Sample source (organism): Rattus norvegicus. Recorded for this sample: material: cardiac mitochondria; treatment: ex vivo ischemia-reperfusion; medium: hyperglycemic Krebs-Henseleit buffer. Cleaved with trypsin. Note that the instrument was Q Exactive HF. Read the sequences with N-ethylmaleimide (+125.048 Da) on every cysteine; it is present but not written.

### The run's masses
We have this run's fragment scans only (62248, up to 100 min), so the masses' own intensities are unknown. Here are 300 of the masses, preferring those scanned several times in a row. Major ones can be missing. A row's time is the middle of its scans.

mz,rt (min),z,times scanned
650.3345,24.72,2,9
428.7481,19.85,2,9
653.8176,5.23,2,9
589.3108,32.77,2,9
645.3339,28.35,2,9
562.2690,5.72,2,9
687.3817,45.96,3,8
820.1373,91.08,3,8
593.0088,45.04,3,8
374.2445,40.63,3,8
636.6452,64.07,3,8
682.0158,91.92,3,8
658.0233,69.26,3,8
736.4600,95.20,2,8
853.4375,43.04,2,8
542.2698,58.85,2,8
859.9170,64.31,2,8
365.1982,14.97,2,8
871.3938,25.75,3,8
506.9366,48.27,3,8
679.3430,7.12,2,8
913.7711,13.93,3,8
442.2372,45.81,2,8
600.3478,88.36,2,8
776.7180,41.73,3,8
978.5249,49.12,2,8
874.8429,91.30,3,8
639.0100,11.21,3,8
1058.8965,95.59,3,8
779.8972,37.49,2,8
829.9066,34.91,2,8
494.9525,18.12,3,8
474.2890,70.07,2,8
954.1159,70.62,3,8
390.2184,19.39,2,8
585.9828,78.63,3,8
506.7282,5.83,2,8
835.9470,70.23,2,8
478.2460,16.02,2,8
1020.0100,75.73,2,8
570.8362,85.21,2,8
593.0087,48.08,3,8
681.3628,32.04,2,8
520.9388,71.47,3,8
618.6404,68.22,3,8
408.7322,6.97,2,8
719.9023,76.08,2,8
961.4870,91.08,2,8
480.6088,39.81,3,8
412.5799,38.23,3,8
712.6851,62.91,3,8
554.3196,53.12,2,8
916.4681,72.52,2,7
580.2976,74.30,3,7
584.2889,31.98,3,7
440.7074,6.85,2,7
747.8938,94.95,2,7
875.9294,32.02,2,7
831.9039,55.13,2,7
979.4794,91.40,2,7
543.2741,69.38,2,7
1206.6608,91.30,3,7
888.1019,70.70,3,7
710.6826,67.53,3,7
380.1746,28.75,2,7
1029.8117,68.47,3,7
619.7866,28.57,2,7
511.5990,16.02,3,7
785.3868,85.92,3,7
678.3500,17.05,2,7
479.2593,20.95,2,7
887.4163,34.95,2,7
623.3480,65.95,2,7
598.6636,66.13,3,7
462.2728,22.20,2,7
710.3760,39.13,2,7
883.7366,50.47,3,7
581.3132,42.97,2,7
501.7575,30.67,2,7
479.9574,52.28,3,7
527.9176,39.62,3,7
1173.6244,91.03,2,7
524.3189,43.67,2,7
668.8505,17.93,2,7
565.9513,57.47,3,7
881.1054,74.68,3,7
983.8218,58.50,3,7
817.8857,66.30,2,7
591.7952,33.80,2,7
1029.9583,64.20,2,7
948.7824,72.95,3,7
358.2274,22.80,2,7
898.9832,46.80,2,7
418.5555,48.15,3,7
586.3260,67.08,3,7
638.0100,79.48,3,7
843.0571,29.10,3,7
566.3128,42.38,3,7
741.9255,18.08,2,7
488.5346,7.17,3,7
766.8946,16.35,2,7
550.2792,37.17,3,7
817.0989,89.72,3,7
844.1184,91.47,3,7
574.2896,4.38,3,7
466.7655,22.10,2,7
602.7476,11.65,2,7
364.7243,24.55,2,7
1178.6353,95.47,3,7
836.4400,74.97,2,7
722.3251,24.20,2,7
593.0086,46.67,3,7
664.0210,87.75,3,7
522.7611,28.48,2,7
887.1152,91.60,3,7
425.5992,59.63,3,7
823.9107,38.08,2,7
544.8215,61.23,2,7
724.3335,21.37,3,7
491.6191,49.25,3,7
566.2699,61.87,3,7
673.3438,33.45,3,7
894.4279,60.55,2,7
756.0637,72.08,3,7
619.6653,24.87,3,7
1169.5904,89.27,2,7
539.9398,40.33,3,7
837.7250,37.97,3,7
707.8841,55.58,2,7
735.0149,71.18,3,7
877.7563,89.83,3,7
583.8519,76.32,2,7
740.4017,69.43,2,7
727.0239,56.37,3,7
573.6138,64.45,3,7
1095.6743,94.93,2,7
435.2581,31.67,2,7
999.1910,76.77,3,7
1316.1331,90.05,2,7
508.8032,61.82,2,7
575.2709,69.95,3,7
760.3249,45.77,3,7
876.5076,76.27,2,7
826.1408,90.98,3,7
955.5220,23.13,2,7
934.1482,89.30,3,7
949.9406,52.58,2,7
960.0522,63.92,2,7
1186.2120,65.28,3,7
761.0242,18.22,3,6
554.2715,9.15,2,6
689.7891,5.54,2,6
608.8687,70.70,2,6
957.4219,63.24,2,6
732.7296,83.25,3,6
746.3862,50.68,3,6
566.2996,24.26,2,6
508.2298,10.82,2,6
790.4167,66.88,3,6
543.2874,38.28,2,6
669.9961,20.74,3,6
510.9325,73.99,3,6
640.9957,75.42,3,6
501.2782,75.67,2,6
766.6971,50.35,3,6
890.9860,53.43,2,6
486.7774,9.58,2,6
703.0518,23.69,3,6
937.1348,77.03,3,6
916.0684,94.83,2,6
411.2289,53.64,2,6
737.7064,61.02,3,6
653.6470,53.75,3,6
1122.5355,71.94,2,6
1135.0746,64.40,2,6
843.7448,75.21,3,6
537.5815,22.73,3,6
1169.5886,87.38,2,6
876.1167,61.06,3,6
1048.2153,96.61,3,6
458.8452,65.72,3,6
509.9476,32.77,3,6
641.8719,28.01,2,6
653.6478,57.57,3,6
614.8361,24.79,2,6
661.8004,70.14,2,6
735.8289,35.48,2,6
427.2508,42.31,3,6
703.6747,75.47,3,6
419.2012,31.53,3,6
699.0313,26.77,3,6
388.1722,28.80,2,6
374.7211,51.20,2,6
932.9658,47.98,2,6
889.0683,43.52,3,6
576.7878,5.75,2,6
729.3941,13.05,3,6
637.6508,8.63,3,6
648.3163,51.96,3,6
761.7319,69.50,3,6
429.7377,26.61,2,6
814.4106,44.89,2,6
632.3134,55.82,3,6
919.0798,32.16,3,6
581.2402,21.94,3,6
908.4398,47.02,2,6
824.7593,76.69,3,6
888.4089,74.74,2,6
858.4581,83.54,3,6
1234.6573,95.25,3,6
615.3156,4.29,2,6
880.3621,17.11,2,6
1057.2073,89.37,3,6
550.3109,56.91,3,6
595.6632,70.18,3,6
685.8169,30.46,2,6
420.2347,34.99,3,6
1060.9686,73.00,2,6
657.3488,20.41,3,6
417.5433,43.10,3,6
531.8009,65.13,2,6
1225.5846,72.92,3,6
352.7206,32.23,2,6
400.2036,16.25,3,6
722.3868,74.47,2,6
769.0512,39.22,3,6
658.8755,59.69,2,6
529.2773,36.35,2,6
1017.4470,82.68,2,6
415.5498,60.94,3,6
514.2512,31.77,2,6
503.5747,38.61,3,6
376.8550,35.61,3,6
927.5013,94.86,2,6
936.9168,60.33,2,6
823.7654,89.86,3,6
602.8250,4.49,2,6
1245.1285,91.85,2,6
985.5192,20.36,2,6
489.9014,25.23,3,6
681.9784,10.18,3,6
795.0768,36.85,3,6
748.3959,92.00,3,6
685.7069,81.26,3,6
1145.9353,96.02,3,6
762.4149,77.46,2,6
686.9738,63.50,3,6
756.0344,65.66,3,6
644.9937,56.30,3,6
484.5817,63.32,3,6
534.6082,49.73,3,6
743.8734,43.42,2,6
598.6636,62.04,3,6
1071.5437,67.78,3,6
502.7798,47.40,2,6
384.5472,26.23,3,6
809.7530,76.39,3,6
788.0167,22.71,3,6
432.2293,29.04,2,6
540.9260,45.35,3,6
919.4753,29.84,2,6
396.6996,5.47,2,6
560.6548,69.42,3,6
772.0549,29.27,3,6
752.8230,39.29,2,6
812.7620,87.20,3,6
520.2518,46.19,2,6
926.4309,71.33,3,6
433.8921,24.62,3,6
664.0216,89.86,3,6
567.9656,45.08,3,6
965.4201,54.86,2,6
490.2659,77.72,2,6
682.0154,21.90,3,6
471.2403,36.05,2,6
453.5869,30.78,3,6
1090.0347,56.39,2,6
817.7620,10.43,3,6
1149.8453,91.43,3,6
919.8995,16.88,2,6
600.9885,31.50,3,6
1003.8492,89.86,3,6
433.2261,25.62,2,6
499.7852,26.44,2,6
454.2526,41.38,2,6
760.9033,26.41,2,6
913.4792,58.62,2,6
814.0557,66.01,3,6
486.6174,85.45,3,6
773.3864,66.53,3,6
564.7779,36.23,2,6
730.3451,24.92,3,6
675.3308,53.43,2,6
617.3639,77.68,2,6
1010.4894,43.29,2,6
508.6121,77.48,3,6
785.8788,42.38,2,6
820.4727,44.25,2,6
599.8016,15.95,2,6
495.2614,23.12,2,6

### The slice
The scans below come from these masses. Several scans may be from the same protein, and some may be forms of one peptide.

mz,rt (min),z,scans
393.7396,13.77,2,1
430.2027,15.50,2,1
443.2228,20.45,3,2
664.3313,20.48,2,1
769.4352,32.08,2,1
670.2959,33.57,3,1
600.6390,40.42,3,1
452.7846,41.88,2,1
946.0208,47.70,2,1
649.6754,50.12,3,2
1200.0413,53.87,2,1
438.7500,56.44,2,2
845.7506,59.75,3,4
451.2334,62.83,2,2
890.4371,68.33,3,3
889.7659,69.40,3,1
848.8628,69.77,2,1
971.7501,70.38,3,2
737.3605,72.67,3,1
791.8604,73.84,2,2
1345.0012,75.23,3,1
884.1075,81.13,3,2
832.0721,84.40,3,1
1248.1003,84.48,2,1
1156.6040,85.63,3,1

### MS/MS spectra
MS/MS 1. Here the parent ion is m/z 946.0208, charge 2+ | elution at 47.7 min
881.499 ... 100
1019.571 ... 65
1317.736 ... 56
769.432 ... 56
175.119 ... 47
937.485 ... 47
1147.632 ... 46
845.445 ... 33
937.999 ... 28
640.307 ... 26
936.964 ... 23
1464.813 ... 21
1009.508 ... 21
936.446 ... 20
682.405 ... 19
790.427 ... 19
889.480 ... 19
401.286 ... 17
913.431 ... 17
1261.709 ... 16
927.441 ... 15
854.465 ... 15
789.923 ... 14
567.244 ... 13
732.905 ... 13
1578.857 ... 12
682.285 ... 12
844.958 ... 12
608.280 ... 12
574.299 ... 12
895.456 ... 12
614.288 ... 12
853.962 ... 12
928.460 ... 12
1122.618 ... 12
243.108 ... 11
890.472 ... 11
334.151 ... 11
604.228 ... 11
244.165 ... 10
Peptide: IAQNFGLQHLSSGHLLR
Certainty: firm, 99%
Protein: Adenylate kinase 4, mitochondrial (Ak4, Q9WUS0)
Fragment assignments:
  1019.571 y9
  1317.736 y12
  769.432 y7
  175.119 y1
  1147.632 y10
  845.445 y15-NH3++
  1464.813 y13
  1009.508 b9
  682.405 y6
  790.427 y14++ isotope
  889.480 y16++
  401.286 y3
  854.465 b8-H2O
  789.923 y14++
  732.905 y13++
  1578.857 y14
  844.958 y15-H2O++
  574.299 b5
  614.288 b6-NH3
  853.962 y15++
  1122.618 b10
  243.108 int QN

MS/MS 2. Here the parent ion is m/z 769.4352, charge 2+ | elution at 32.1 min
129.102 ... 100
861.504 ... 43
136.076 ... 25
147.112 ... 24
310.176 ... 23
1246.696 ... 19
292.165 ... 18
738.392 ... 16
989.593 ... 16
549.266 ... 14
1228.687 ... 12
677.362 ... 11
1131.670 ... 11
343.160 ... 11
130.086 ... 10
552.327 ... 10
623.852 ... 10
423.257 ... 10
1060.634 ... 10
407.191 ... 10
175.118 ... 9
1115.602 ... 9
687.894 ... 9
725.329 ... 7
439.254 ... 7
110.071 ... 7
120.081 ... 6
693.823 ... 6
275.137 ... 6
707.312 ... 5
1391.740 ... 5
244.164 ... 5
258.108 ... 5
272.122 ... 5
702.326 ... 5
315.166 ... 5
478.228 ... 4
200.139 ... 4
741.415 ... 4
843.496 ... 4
Peptide: YKDAAKPVIELYK
Certainty: firm, 99%
Protein: Adenylate kinase 4, mitochondrial (Ak4, Q9WUS0)
Fragment assignments:
  129.102 y1-H2O
  861.504 y7
  136.076 immonium Y
  147.112 y1
  310.176 y2
  1246.696 y11
  292.165 b2
  989.593 y8
  549.266 b5
  1228.687 b11
  677.362 b6
  1131.670 y10
  130.086 y1-NH3
  623.852 y11++
  423.257 y3
  1060.634 y9
  407.191 b3
  1115.602 b10
  687.894 y12++
  439.254 int PVIE
  275.137 b2-NH3
  1391.740 b12
  258.108 int DAA
  315.166 int KDA
  478.228 b4
  200.139 int AK
  843.496 y7-H2O

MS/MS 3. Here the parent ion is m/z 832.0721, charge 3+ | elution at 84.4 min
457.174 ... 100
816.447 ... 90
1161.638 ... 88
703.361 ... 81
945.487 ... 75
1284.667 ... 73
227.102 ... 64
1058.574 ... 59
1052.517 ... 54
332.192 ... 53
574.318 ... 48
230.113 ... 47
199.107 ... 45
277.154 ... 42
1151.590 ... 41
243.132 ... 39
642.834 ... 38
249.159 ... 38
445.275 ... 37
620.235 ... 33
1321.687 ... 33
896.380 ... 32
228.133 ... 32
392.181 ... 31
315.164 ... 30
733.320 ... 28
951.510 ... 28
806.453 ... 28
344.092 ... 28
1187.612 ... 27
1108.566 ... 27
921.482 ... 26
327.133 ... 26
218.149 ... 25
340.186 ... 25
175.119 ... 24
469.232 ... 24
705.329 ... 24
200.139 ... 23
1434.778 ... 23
Peptide: LCDLYYINSPELELEELNAK
Certainty: firm, 99%
Protein: a variant or close relative of [Pyruvate dehydrogenase (acetyl-transferring)] kinase isozyme 1, mitochondrial (Pdk1, Q63065)
Fragment assignments:
  457.174 b3
  816.447 y7
  703.361 y6
  945.487 y8
  1284.667 y11
  227.102 int PE
  1058.574 y9
  332.192 y3
  574.318 y5
  199.107 int PE-CO
  277.154 int LY
  243.132 int EL
  642.834 y11++
  249.159 int LY-CO
  445.275 y4
  620.235 int CDLY
  896.380 b6
  228.133 int IN
  392.181 int DLY
  315.164 y3-NH3
  733.320 b5
  344.092 int CD
  1187.612 y10
  327.133 int YY
  218.149 y2
  340.186 int PEL
  469.232 int PELE
  705.329 a5
  200.139 y2-H2O

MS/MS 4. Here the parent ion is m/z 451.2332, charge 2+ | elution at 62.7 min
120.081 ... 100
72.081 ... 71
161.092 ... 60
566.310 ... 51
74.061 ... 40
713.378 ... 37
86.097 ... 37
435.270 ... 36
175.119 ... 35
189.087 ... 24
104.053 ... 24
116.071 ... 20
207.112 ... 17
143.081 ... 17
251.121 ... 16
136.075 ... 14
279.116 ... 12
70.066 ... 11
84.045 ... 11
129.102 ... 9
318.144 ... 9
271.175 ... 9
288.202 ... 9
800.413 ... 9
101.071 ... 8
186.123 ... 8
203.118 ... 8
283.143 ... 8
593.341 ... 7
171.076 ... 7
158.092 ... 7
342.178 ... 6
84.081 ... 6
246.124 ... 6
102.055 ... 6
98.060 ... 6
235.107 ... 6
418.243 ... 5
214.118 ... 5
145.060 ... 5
Peptide: TSFMFLR
Certainty: firm, 99%
Protein: [Pyruvate dehydrogenase (acetyl-transferring)] kinase isozyme 1, mitochondrial (Pdk1, Q63065)
Fragment assignments:
  120.081 immonium F
  161.092 a2
  566.310 y4
  74.061 a1
  713.378 y5
  86.097 immonium L/I
  435.270 y3
  175.119 y1
  189.087 b2
  104.053 immonium M
  207.112 int SF-CO
  251.121 int FM-CO
  279.116 int FM
  318.144 b3-H2O
  271.175 y2-NH3
  288.202 y2
  800.413 y6
  171.076 b2-H2O
  158.092 y1-NH3
  235.107 int SF
  418.243 y3-NH3

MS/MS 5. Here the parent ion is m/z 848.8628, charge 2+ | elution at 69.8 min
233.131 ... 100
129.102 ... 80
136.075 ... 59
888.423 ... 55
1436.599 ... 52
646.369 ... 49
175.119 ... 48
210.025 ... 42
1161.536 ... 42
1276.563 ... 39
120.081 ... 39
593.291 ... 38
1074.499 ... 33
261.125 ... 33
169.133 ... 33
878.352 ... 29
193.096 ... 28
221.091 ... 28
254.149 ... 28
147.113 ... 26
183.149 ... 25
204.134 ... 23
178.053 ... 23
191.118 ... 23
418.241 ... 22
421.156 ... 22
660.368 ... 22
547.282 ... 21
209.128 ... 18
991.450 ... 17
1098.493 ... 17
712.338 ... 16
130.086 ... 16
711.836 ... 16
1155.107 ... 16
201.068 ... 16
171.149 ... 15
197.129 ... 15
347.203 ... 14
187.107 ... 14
Peptide: GYVSCALGCPYEGK
Certainty: fair, 75%
Protein: Hydroxymethylglutaryl-CoA lyase, mitochondrial (Hmgcl, P97519), if the peptide is right
Fragment assignments:
  129.102 y1-H2O
  136.075 immonium Y
  593.291 y5
  193.096 a2
  221.091 b2
  147.113 y1
  204.134 y2
  991.450 y8
  130.086 y1-NH3
  187.107 y2-NH3

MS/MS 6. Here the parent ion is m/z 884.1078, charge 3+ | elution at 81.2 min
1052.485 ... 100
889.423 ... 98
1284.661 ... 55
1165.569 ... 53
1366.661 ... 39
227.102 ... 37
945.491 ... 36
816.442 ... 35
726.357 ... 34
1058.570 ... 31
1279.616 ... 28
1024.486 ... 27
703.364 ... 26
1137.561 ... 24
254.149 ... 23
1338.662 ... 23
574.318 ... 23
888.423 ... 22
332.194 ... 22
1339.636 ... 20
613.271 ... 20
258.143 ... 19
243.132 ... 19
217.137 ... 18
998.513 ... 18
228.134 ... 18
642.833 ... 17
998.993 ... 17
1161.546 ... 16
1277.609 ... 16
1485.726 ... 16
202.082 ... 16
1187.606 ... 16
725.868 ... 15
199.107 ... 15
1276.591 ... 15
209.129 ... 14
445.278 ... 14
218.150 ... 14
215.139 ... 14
Against scan 3, this peptide measures about 156.11 Da heavier. The peaks in common include that scan's y5, y6, y7, y8, y9, y10, y11 and y11++. Shifted by that mass: that scan's b3 to 613.271 (b4 here), b5 to 889.423 (b6 here), b6 to 1052.485 (b7 here).
Peptide: RLCDLYYINSPELELEELNAK
Certainty: firm, 99%
Protein: a variant or close relative of [Pyruvate dehydrogenase (acetyl-transferring)] kinase isozyme 1, mitochondrial (Pdk1, Q63065)
Fragment assignments:
  1052.485 b7
  889.423 b6
  1284.661 y11
  1165.569 b8
  1366.661 b10
  227.102 int PE
  945.491 y8
  816.442 y7
  726.357 b5
  1058.570 y9
  1279.616 b9
  1024.486 a7
  703.364 y6
  574.318 y5
  332.194 y3
  613.271 b4
  243.132 int EL
  228.134 int IN
  642.833 y11++
  1485.726 y13
  202.082 int NS
  1187.606 y10
  199.107 int PE-CO
  445.278 y4
  218.150 y2
  215.139 int EL-CO

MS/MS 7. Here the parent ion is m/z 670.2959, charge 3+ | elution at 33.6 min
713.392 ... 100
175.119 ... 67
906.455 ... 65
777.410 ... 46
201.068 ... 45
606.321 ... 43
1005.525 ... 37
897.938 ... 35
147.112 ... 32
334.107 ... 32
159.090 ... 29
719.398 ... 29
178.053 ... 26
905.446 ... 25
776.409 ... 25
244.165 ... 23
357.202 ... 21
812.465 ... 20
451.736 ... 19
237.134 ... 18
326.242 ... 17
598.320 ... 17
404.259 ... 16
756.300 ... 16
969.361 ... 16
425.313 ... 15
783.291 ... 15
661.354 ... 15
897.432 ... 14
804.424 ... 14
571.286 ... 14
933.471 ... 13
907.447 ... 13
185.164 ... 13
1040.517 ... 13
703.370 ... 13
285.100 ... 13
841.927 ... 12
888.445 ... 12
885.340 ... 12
Peptide: TNHEADDWCVPSREPK
Certainty: good, 90%
Protein: [Pyruvate dehydrogenase (acetyl-transferring)] kinase isozyme 1, mitochondrial (Pdk1, Q63065)
Fragment assignments:
  713.392 y6
  147.112 y1
  159.090 immonium W
  244.165 y2
  357.202 y6++
  812.465 y7
  969.361 b8
  783.291 b7
  1040.517 y8

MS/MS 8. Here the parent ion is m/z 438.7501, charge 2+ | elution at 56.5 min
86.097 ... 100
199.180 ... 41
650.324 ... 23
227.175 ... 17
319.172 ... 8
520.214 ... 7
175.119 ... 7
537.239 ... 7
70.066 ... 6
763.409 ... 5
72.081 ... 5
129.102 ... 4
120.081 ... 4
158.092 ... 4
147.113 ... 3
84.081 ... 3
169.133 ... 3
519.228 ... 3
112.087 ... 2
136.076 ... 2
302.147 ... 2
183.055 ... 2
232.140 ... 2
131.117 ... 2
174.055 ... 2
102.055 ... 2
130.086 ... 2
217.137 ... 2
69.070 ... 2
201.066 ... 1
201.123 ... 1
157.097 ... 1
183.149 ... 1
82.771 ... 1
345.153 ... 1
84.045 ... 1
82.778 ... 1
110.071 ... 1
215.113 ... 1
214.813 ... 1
Peptide: no confident match

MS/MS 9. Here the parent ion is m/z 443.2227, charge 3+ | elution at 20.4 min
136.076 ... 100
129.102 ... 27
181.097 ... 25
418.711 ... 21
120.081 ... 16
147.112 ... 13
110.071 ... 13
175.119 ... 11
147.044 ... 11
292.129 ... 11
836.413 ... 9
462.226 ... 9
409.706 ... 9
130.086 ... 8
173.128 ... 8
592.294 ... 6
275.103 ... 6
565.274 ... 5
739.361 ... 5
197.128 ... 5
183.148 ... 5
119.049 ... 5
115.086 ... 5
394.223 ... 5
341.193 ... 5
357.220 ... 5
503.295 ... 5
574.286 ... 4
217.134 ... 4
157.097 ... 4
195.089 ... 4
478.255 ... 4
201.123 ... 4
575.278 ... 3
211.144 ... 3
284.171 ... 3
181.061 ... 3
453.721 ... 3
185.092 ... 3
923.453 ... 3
Peptide: YQLSPFNHGHK
Certainty: firm, 99%
Protein: Delta-1-pyrroline-5-carboxylate dehydrogenase, mitochondrial (Aldh4a1, P0C2X9)
Fragment assignments:
  136.076 immonium Y
  129.102 y1-H2O
  418.711 y7++
  120.081 immonium F
  147.112 y1
  110.071 immonium H
  292.129 b2
  836.413 y7
  462.226 y8++
  130.086 y1-NH3
  173.128 int LS-CO
  592.294 y5
  275.103 b2-NH3
  739.361 y6
  341.193 y3
  574.286 y10-NH3++
  157.097 int SP-CO
  195.089 int HG
  478.255 y4
  201.123 int LS
  284.171 y2
  185.092 int SP
  923.453 y8

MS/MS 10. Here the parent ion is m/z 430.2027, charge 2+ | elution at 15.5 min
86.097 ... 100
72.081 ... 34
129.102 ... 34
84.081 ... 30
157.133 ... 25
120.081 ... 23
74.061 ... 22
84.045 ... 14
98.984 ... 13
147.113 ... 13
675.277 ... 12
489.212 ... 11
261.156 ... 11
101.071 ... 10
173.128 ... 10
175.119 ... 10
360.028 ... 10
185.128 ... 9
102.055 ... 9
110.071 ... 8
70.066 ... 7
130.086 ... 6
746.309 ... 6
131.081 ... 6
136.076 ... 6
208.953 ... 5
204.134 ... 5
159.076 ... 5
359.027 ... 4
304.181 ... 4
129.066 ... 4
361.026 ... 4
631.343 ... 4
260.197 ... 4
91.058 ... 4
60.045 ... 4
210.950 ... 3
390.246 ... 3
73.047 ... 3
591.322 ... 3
Peptide: LAGECGGK
Certainty: firm, 99%
Protein: Delta-1-pyrroline-5-carboxylate dehydrogenase, mitochondrial (Aldh4a1, P0C2X9)
Fragment assignments:
  86.097 immonium L/I
  129.102 y1-H2O
  84.081 immonium K-NH3
  157.133 a2
  84.045 immonium E-H2O
  147.113 y1
  675.277 y6
  489.212 y4
  261.156 y3
  185.128 b2
  102.055 immonium E
  130.086 y1-NH3
  746.309 y7
  204.134 y2

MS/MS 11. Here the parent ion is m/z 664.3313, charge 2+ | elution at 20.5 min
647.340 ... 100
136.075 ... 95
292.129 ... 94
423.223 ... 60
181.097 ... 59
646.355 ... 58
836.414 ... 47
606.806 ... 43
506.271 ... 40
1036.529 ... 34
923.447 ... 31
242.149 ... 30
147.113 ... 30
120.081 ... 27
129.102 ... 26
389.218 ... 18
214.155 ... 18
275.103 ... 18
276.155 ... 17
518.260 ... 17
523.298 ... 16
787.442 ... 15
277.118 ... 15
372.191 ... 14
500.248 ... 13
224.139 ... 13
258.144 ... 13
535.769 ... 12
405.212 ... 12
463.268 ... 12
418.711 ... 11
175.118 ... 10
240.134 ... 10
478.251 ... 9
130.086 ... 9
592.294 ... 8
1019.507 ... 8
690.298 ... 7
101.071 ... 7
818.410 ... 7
Same neutral mass as scan 9, at another charge and at about the same time. The peaks in common include scan 9's b2, y1, y4, y5, y7, y7++ and y8.
Peptide: YQLSPFNHGHK
Certainty: firm, 99%
Protein: Delta-1-pyrroline-5-carboxylate dehydrogenase, mitochondrial (Aldh4a1, P0C2X9)
Fragment assignments:
  136.075 immonium Y
  292.129 b2
  836.414 y7
  1036.529 y9
  923.447 y8
  147.113 y1
  120.081 immonium F
  129.102 y1-H2O
  275.103 b2-NH3
  405.212 b3
  418.711 y7++
  478.251 y4
  130.086 y1-NH3
  592.294 y5
  1019.507 y9-NH3
  101.071 immonium Q

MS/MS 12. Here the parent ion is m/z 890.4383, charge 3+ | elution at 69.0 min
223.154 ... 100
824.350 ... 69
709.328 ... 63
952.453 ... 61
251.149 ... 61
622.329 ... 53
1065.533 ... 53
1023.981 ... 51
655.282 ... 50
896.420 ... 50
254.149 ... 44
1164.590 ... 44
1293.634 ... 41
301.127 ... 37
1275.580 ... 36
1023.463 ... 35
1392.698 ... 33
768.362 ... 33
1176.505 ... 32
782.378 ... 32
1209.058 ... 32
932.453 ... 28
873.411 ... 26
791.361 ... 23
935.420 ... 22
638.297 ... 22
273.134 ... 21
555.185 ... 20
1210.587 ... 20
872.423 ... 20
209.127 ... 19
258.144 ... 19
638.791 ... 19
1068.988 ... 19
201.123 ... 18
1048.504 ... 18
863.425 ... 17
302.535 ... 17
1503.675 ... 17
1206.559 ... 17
Peptide: HIGSINPNCDVVEVIKDGYENAR selected as M+2
Certainty: good, 90%
Protein: [Pyruvate dehydrogenase (acetyl-transferring)] kinase isozyme 1, mitochondrial (Pdk1, Q63065)
Fragment assignments:
  223.154 a2
  824.350 y7
  709.328 y6
  952.453 y8
  251.149 b2
  622.329 b6
  1065.533 y9
  1164.590 y10
  1293.634 y11
  1275.580 b11
  1023.463 y17++
  1392.698 y12
  1176.505 b10
  1209.058 y21++
  935.420 y8-NH3
  638.297 b11++
  555.185 int PNCD
  258.144 int IGS
  201.123 int SI
  1048.504 y9-NH3
  1503.675 b13

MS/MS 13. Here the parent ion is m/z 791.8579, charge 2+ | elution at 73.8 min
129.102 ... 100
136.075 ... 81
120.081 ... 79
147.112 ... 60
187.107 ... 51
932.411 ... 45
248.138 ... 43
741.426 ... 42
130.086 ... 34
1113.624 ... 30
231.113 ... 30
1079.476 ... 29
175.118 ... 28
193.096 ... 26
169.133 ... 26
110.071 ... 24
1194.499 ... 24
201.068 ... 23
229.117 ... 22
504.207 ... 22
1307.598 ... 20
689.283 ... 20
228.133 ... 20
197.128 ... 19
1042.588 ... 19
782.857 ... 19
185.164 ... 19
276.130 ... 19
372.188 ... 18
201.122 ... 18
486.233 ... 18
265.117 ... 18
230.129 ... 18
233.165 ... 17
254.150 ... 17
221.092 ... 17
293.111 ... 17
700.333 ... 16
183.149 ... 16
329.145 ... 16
Peptide: QFLDFGSVNACEK
Certainty: good, 90%
Protein: [Pyruvate dehydrogenase (acetyl-transferring)] kinase isozyme 1, mitochondrial (Pdk1, Q63065)
Fragment assignments:
  129.102 y1-H2O
  120.081 immonium F
  147.112 y1
  932.411 y8
  248.138 a2
  130.086 y1-NH3
  1079.476 y9
  1194.499 y10
  504.207 y3
  1307.598 y11
  689.283 y5
  782.857 p-H2O++
  276.130 b2
  372.188 b3-NH3
  486.233 b4-H2O

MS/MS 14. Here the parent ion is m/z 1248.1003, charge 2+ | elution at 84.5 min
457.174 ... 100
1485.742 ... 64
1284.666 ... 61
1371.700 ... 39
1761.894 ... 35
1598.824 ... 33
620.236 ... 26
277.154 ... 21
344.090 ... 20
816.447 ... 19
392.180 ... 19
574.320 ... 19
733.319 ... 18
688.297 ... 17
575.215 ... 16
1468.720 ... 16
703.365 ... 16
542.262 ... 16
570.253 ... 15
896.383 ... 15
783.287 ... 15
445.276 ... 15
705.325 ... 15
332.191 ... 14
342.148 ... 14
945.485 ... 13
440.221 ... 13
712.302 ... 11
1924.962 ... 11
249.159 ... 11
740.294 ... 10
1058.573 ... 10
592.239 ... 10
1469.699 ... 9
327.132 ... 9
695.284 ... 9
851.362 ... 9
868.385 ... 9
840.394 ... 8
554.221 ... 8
Peptide: LCDLYYINSPELELEELNAK selected as M+1
Certainty: firm, 99%
Protein: a variant or close relative of [Pyruvate dehydrogenase (acetyl-transferring)] kinase isozyme 1, mitochondrial (Pdk1, Q63065)
Fragment assignments:
  457.174 b3
  1485.742 y13
  1284.666 y11
  1371.700 y12
  1761.894 y15
  1598.824 y14
  620.236 int CDLY
  277.154 int LY
  344.090 int CD
  816.447 y7
  392.180 int DLY
  574.320 y5
  733.319 b5
  1468.720 y13-NH3
  703.365 y6
  542.262 a4
  570.253 b4
  896.383 b6
  445.276 y4
  705.325 a5
  332.191 y3
  342.148 b2
  945.485 y8
  1924.962 y16
  249.159 int LY-CO
  1058.573 y9
  327.132 int YY
  868.385 a6

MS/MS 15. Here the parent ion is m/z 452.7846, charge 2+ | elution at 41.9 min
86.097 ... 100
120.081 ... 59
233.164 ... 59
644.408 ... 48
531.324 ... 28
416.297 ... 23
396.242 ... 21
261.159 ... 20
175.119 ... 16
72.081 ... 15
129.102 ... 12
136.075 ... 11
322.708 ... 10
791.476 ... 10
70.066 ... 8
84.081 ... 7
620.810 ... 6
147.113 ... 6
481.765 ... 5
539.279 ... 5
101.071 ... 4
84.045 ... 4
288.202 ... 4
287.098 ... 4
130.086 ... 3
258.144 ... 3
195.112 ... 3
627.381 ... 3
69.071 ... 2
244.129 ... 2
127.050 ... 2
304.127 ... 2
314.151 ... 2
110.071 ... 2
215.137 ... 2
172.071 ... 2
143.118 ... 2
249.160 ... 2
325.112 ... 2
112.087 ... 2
Peptide: LFLDKIR
Certainty: firm, 99%
Protein: ATP synthase peripheral stalk subunit F6, mitochondrial (Atp5pf, P21571) (or a close relative)
Fragment assignments:
  86.097 immonium L/I
  120.081 immonium F
  233.164 a2
  644.408 y5
  531.324 y4
  416.297 y3
  396.242 y6++
  261.159 b2
  175.119 y1
  322.708 y5++
  791.476 y6
  84.081 immonium K-NH3
  288.202 y2
  627.381 y5-NH3
  244.129 int DK
  112.087 immonium R-NH3

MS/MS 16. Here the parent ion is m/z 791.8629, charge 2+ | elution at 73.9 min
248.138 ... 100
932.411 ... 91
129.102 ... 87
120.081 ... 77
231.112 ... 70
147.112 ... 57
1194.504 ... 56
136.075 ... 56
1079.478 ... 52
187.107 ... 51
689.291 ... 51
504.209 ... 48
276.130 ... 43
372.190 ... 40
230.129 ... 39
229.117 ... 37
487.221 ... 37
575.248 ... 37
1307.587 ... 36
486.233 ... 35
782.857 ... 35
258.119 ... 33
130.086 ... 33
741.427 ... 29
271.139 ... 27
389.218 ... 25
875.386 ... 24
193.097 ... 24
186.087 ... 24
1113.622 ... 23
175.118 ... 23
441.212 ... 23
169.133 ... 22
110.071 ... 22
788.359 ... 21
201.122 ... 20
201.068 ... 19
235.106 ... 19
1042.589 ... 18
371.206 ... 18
The same precursor as scan 13 and at about the same time. Recurring here: that scan's b2, y1, y3, y5, y8, y9 and y10.
Peptide: QFLDFGSVNACEK
Certainty: firm, 99%
Protein: [Pyruvate dehydrogenase (acetyl-transferring)] kinase isozyme 1, mitochondrial (Pdk1, Q63065)
Fragment assignments:
  248.138 a2
  932.411 y8
  129.102 y1-H2O
  120.081 immonium F
  147.112 y1
  1194.504 y10
  1079.478 y9
  187.107 int SV
  689.291 y5
  504.209 y3
  276.130 b2
  372.190 b3-NH3
  229.117 int LD
  487.221 b4-NH3
  575.248 y4
  486.233 b4-H2O
  782.857 p-H2O++
  258.119 b2-H2O
  130.086 y1-NH3
  389.218 b3
  875.386 y7
  186.087 int NA
  788.359 y6
  201.122 int LD-CO
  371.206 b3-H2O

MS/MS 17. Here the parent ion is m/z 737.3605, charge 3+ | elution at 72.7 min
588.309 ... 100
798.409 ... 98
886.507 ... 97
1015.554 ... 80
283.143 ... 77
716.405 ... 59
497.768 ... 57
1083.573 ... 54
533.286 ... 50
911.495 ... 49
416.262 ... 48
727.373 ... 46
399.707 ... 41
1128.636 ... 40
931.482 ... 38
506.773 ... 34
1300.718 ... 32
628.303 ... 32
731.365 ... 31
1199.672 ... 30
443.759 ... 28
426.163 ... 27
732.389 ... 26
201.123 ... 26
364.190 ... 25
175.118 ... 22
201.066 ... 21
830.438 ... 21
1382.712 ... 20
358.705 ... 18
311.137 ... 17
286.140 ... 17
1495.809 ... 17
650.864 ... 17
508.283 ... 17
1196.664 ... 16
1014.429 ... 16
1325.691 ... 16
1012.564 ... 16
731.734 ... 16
Peptide: RVEENVQQQKASGSEM[Oxidation]SQR selected as M+3
Certainty: tentative, 45%
Protein: Desmoplakin (Dsp, F1LMV6), if the peptide is right
Fragment assignments:
  727.373 b6
  628.303 b5
  364.190 b6++
  175.118 y1

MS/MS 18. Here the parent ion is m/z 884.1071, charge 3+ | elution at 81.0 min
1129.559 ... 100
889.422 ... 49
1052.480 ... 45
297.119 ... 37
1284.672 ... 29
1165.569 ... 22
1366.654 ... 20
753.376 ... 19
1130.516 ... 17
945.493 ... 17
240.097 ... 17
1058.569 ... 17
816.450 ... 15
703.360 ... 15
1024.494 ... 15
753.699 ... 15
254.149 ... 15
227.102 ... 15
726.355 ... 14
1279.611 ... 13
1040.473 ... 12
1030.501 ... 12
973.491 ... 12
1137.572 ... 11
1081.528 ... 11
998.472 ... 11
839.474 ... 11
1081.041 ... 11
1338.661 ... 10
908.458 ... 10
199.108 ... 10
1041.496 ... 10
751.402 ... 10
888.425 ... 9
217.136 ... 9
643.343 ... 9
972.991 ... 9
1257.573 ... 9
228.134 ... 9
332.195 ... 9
Same precursor as scan 6 and at about the same time. Recurring here: scan 6's b9, b10, y3, y6, y7, y8, y9 and y11.
Peptide: RLCDLYYINSPELELEELNAK
Certainty: firm, 99%
Protein: a variant or close relative of [Pyruvate dehydrogenase (acetyl-transferring)] kinase isozyme 1, mitochondrial (Pdk1, Q63065)
Fragment assignments:
  889.422 b6
  1052.480 b7
  1284.672 y11
  1165.569 b8
  1366.654 b10
  945.493 y8
  1058.569 y9
  816.450 y7
  703.360 y6
  1024.494 a7
  726.355 b5
  1279.611 b9
  1030.501 b16-NH3++
  1137.572 a8
  332.195 y3

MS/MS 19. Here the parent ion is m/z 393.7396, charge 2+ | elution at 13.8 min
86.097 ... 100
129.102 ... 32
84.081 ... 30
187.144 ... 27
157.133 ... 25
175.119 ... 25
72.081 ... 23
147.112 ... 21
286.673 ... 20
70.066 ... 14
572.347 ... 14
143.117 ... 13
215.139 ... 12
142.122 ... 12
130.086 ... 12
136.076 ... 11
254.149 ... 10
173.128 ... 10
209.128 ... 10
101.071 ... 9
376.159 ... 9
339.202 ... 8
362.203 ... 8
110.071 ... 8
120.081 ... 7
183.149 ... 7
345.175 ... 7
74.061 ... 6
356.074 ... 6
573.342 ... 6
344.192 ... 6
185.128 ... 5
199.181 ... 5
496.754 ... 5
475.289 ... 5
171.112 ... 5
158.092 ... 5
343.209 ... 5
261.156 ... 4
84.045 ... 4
Peptide: ITPIQSK
Certainty: fair, 70%
Protein: Adenylate kinase 4, mitochondrial (Ak4, Q9WUS0), if the peptide is right
Fragment assignments:
  86.097 immonium L/I
  129.102 y1-H2O
  84.081 immonium K-NH3
  187.144 a2
  147.112 y1
  286.673 y5++
  70.066 immonium P
  215.139 b2
  130.086 y1-NH3
  101.071 immonium Q
  339.202 int PIQ
  362.203 y3
  345.175 y3-NH3
  74.061 immonium T
  344.192 y3-H2O
  475.289 y4
  84.045 immonium Q-NH3

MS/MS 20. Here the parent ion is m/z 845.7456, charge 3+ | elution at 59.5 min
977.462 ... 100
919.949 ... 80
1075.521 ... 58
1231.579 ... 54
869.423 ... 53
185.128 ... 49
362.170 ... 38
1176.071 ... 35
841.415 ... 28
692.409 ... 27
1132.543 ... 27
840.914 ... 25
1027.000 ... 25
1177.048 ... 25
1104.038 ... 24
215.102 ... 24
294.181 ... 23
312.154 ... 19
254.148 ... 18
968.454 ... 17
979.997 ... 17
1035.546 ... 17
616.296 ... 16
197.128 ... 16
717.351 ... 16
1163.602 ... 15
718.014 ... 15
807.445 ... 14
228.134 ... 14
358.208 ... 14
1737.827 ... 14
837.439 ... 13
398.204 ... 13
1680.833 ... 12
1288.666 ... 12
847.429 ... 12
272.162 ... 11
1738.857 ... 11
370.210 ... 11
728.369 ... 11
Peptide: LASGGPVDTGPEYQQEVDRELFK
Certainty: good, 90%
Protein: ATP synthase peripheral stalk subunit F6, mitochondrial (Atp5pf, P21571)
Fragment assignments:
  977.462 y16++
  919.949 y15++
  1075.521 y18++
  869.423 y14++
  185.128 b2
  1176.071 y21++
  841.415 y13++ isotope
  692.409 y5
  1132.543 y20++
  840.914 y13++
  1027.000 y17++
  1104.038 y19++
  215.102 int VD
  294.181 y2
  312.154 int PVD
  254.148 b3-H2O
  968.454 y16-H2O++
  1035.546 y8
  197.128 int PV
  1163.602 y9
  807.445 y6
  1737.827 y14
  1680.833 y13
  272.162 b3

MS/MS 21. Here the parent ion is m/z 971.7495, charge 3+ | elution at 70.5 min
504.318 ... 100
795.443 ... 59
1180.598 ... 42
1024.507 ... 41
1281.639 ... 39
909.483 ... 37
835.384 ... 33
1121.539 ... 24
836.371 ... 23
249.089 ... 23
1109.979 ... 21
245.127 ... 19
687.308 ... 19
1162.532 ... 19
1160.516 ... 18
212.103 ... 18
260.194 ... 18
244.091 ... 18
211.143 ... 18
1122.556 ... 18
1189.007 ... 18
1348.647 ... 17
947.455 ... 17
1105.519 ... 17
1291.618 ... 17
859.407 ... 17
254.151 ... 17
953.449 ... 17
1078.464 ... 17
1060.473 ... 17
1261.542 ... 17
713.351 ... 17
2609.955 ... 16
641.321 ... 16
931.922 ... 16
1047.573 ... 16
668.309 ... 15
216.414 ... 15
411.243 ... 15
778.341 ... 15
Peptide: none found

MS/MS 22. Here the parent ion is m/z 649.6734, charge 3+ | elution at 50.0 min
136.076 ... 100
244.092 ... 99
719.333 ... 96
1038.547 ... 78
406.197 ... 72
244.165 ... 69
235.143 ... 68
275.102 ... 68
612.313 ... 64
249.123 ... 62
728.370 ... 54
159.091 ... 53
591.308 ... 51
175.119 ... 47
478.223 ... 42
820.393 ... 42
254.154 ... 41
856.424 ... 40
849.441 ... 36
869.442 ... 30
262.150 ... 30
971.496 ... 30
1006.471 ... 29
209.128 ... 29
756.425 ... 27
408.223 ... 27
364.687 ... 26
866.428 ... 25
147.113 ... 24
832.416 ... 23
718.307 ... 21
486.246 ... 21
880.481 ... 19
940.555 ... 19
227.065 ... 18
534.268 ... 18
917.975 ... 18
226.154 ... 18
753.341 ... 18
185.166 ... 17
Peptide: unassigned

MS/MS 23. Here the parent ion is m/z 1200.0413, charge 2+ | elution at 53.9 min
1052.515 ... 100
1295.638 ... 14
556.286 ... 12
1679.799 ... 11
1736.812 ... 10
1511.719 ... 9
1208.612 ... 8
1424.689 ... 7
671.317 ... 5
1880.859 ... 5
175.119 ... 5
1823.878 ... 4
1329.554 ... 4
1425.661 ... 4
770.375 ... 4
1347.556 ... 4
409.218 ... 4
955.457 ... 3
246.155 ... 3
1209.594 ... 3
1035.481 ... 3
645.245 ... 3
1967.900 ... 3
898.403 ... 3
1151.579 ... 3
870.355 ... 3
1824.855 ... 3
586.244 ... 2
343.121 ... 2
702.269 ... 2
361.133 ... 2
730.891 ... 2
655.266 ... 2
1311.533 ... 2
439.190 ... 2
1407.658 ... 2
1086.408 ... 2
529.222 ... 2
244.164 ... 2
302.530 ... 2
Peptide: ASDSASGSGPASESGVPGQVDFYAR
Certainty: firm, 99%
Protein: [Pyruvate dehydrogenase (acetyl-transferring)] kinase isozyme 1, mitochondrial (Pdk1, Q63065)
Fragment assignments:
  1052.515 y9
  1295.638 y12
  556.286 y4
  1679.799 y16
  1736.812 y17
  1511.719 y14
  1208.612 y11
  1424.689 y13
  671.317 y5
  1880.859 y19
  175.119 y1
  1823.878 y18
  1329.554 b16-H2O
  770.375 y6
  1347.556 b16
  409.218 y3
  955.457 y8
  246.155 y2
  1035.481 y9-NH3
  645.245 b8-H2O
  1967.900 y20
  1151.579 y10
  870.355 b11-H2O
  343.121 b4-H2O
  702.269 b9-H2O
  361.133 b4
  1407.658 y13-NH3
  529.222 int PASESG

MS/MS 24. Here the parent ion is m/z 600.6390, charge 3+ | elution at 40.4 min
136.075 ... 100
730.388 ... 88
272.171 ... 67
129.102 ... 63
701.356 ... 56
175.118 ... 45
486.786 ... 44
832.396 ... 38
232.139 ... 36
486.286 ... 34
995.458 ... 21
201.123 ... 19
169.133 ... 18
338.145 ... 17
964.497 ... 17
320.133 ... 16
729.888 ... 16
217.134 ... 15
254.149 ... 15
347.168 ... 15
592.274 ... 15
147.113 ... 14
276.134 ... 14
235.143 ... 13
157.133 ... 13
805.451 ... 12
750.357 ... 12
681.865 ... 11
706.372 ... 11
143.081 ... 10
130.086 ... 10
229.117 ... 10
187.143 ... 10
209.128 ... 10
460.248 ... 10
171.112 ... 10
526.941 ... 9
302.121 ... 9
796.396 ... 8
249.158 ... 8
Peptide: unassigned

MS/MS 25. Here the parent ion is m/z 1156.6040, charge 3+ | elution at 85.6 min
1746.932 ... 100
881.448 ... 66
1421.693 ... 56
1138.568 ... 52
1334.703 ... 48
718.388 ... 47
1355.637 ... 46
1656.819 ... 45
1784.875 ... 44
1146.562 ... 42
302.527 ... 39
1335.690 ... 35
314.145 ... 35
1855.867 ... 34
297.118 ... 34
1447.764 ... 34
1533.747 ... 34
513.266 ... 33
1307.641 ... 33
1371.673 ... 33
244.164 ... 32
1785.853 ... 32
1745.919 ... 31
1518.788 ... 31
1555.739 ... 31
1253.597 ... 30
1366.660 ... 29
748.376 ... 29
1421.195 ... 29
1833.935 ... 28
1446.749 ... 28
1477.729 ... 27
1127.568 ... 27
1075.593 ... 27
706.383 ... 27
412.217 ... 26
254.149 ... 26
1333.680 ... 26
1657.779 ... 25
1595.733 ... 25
Peptide: TPSVQLVQSWYIQSLQELLDFKDKSAEDAK selected as M+1
Certainty: good, 85%
Protein: [Pyruvate dehydrogenase (acetyl-transferring)] kinase isozyme 1, mitochondrial (Pdk1, Q63065)
Fragment assignments:
  1421.693 y24++ isotope
  1138.568 y10
  513.266 b5
  1307.641 y22++
  1371.673 y23++
  1253.597 y11
  1366.660 y12
  748.376 y7
  1421.195 y24++
  1477.729 y25++

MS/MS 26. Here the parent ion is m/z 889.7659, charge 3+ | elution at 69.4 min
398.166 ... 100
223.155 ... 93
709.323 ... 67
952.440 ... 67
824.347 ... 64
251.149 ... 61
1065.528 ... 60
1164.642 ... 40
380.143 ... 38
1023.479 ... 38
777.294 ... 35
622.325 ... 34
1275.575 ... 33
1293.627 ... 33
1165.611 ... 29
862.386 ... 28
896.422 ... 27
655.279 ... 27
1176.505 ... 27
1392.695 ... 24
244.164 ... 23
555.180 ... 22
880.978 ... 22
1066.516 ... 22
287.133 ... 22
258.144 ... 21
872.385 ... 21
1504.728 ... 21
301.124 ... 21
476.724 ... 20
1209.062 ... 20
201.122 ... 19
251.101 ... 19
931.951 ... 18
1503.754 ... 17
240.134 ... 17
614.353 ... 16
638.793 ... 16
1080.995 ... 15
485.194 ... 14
Peptide: HIGSINPNCDVVEVIKDGYENAR
Certainty: good, 90%
Protein: [Pyruvate dehydrogenase (acetyl-transferring)] kinase isozyme 1, mitochondrial (Pdk1, Q63065)
Fragment assignments:
  223.155 a2
  709.323 y6
  952.440 y8
  824.347 y7
  251.149 b2
  1065.528 y9
  1023.479 y17++
  622.325 b6
  1275.575 b11
  1293.627 y11
  1176.505 b10
  1392.695 y12
  555.180 int PNCD
  258.144 int IGS
  476.724 y8++
  1209.062 y21++
  201.122 int SI
  240.134 int IGS-H2O

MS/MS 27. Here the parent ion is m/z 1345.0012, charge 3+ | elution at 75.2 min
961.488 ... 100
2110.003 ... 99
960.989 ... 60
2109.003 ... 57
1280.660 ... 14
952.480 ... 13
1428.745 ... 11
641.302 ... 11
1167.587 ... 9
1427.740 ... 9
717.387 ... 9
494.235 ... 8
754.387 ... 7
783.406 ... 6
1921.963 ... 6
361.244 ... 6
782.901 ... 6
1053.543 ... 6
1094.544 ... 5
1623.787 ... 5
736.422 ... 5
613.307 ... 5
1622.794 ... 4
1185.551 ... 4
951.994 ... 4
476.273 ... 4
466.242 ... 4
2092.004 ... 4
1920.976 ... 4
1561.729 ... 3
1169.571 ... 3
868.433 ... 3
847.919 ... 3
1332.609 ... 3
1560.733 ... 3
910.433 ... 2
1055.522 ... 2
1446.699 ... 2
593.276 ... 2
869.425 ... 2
Peptide: unidentified

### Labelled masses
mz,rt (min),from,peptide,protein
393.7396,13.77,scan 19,ITPIQSK (uncertain),"Ak4, if the peptide is right"
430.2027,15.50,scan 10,LAGECGGK,Aldh4a1
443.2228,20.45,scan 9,YQLSPFNHGHK,Aldh4a1
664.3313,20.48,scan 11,YQLSPFNHGHK,Aldh4a1
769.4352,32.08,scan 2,YKDAAKPVIELYK,Ak4
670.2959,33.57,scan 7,TNHEADDWCVPSREPK,Pdk1
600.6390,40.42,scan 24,unknown,-
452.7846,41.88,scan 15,LFLDKIR,Atp5pf (or a close relative)
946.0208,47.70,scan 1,IAQNFGLQHLSSGHLLR,Ak4
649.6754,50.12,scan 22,unknown,-
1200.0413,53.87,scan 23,ASDSASGSGPASESGVPGQVDFYAR,Pdk1
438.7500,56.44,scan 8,unknown,-
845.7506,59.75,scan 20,LASGGPVDTGPEYQQEVDRELFK,Atp5pf
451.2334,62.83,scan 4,TSFMFLR,Pdk1
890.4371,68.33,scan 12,HIGSINPNCDVVEVIKDGYENAR selected as M+2,Pdk1
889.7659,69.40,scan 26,HIGSINPNCDVVEVIKDGYENAR,Pdk1
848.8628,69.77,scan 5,GYVSCALGCPYEGK (uncertain),"Hmgcl, if the peptide is right"
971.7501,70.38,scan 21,unknown,-
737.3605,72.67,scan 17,RVEENVQQQKASGSEM[Oxidation]SQR selected as M+3 (only a guess),"Dsp, if the peptide is right"
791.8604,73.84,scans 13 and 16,QFLDFGSVNACEK,Pdk1
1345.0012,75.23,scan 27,unknown,-
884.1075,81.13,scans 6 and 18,RLCDLYYINSPELELEELNAK,a variant or close relative of Pdk1
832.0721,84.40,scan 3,LCDLYYINSPELELEELNAK,a variant or close relative of Pdk1
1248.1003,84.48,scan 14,LCDLYYINSPELELEELNAK selected as M+1,a variant or close relative of Pdk1
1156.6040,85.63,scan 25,TPSVQLVQSWYIQSLQELLDFKDKSAEDAK selected as M+1,Pdk1

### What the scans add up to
- Scans 1 and 2: 2 peptides of Adenylate kinase 4, mitochondrial (Ak4, Q9WUS0). These scans cover residues 25-41 and 174-186 of its 223 residues. Scan 19 may belong here too.
- Scans 3, 4, 6, 7, 12, 13, 14, 16, 18, 23, 25 and 26: 8 peptides of [Pyruvate dehydrogenase (acetyl-transferring)] kinase isozyme 1, mitochondrial (Pdk1, Q63065) or of its close relatives.
- Scans 9, 10 and 11: 2 peptides of Delta-1-pyrroline-5-carboxylate dehydrogenase, mitochondrial (Aldh4a1, P0C2X9). These scans cover residues 79-89 and 310-317 of its 563 residues.
- Scans 15 and 20: 2 peptides of ATP synthase peripheral stalk subunit F6, mitochondrial (Atp5pf, P21571). These scans cover residues 42-48 and 55-77 of its 108 residues. 1 of the peptides could also come from a close relative.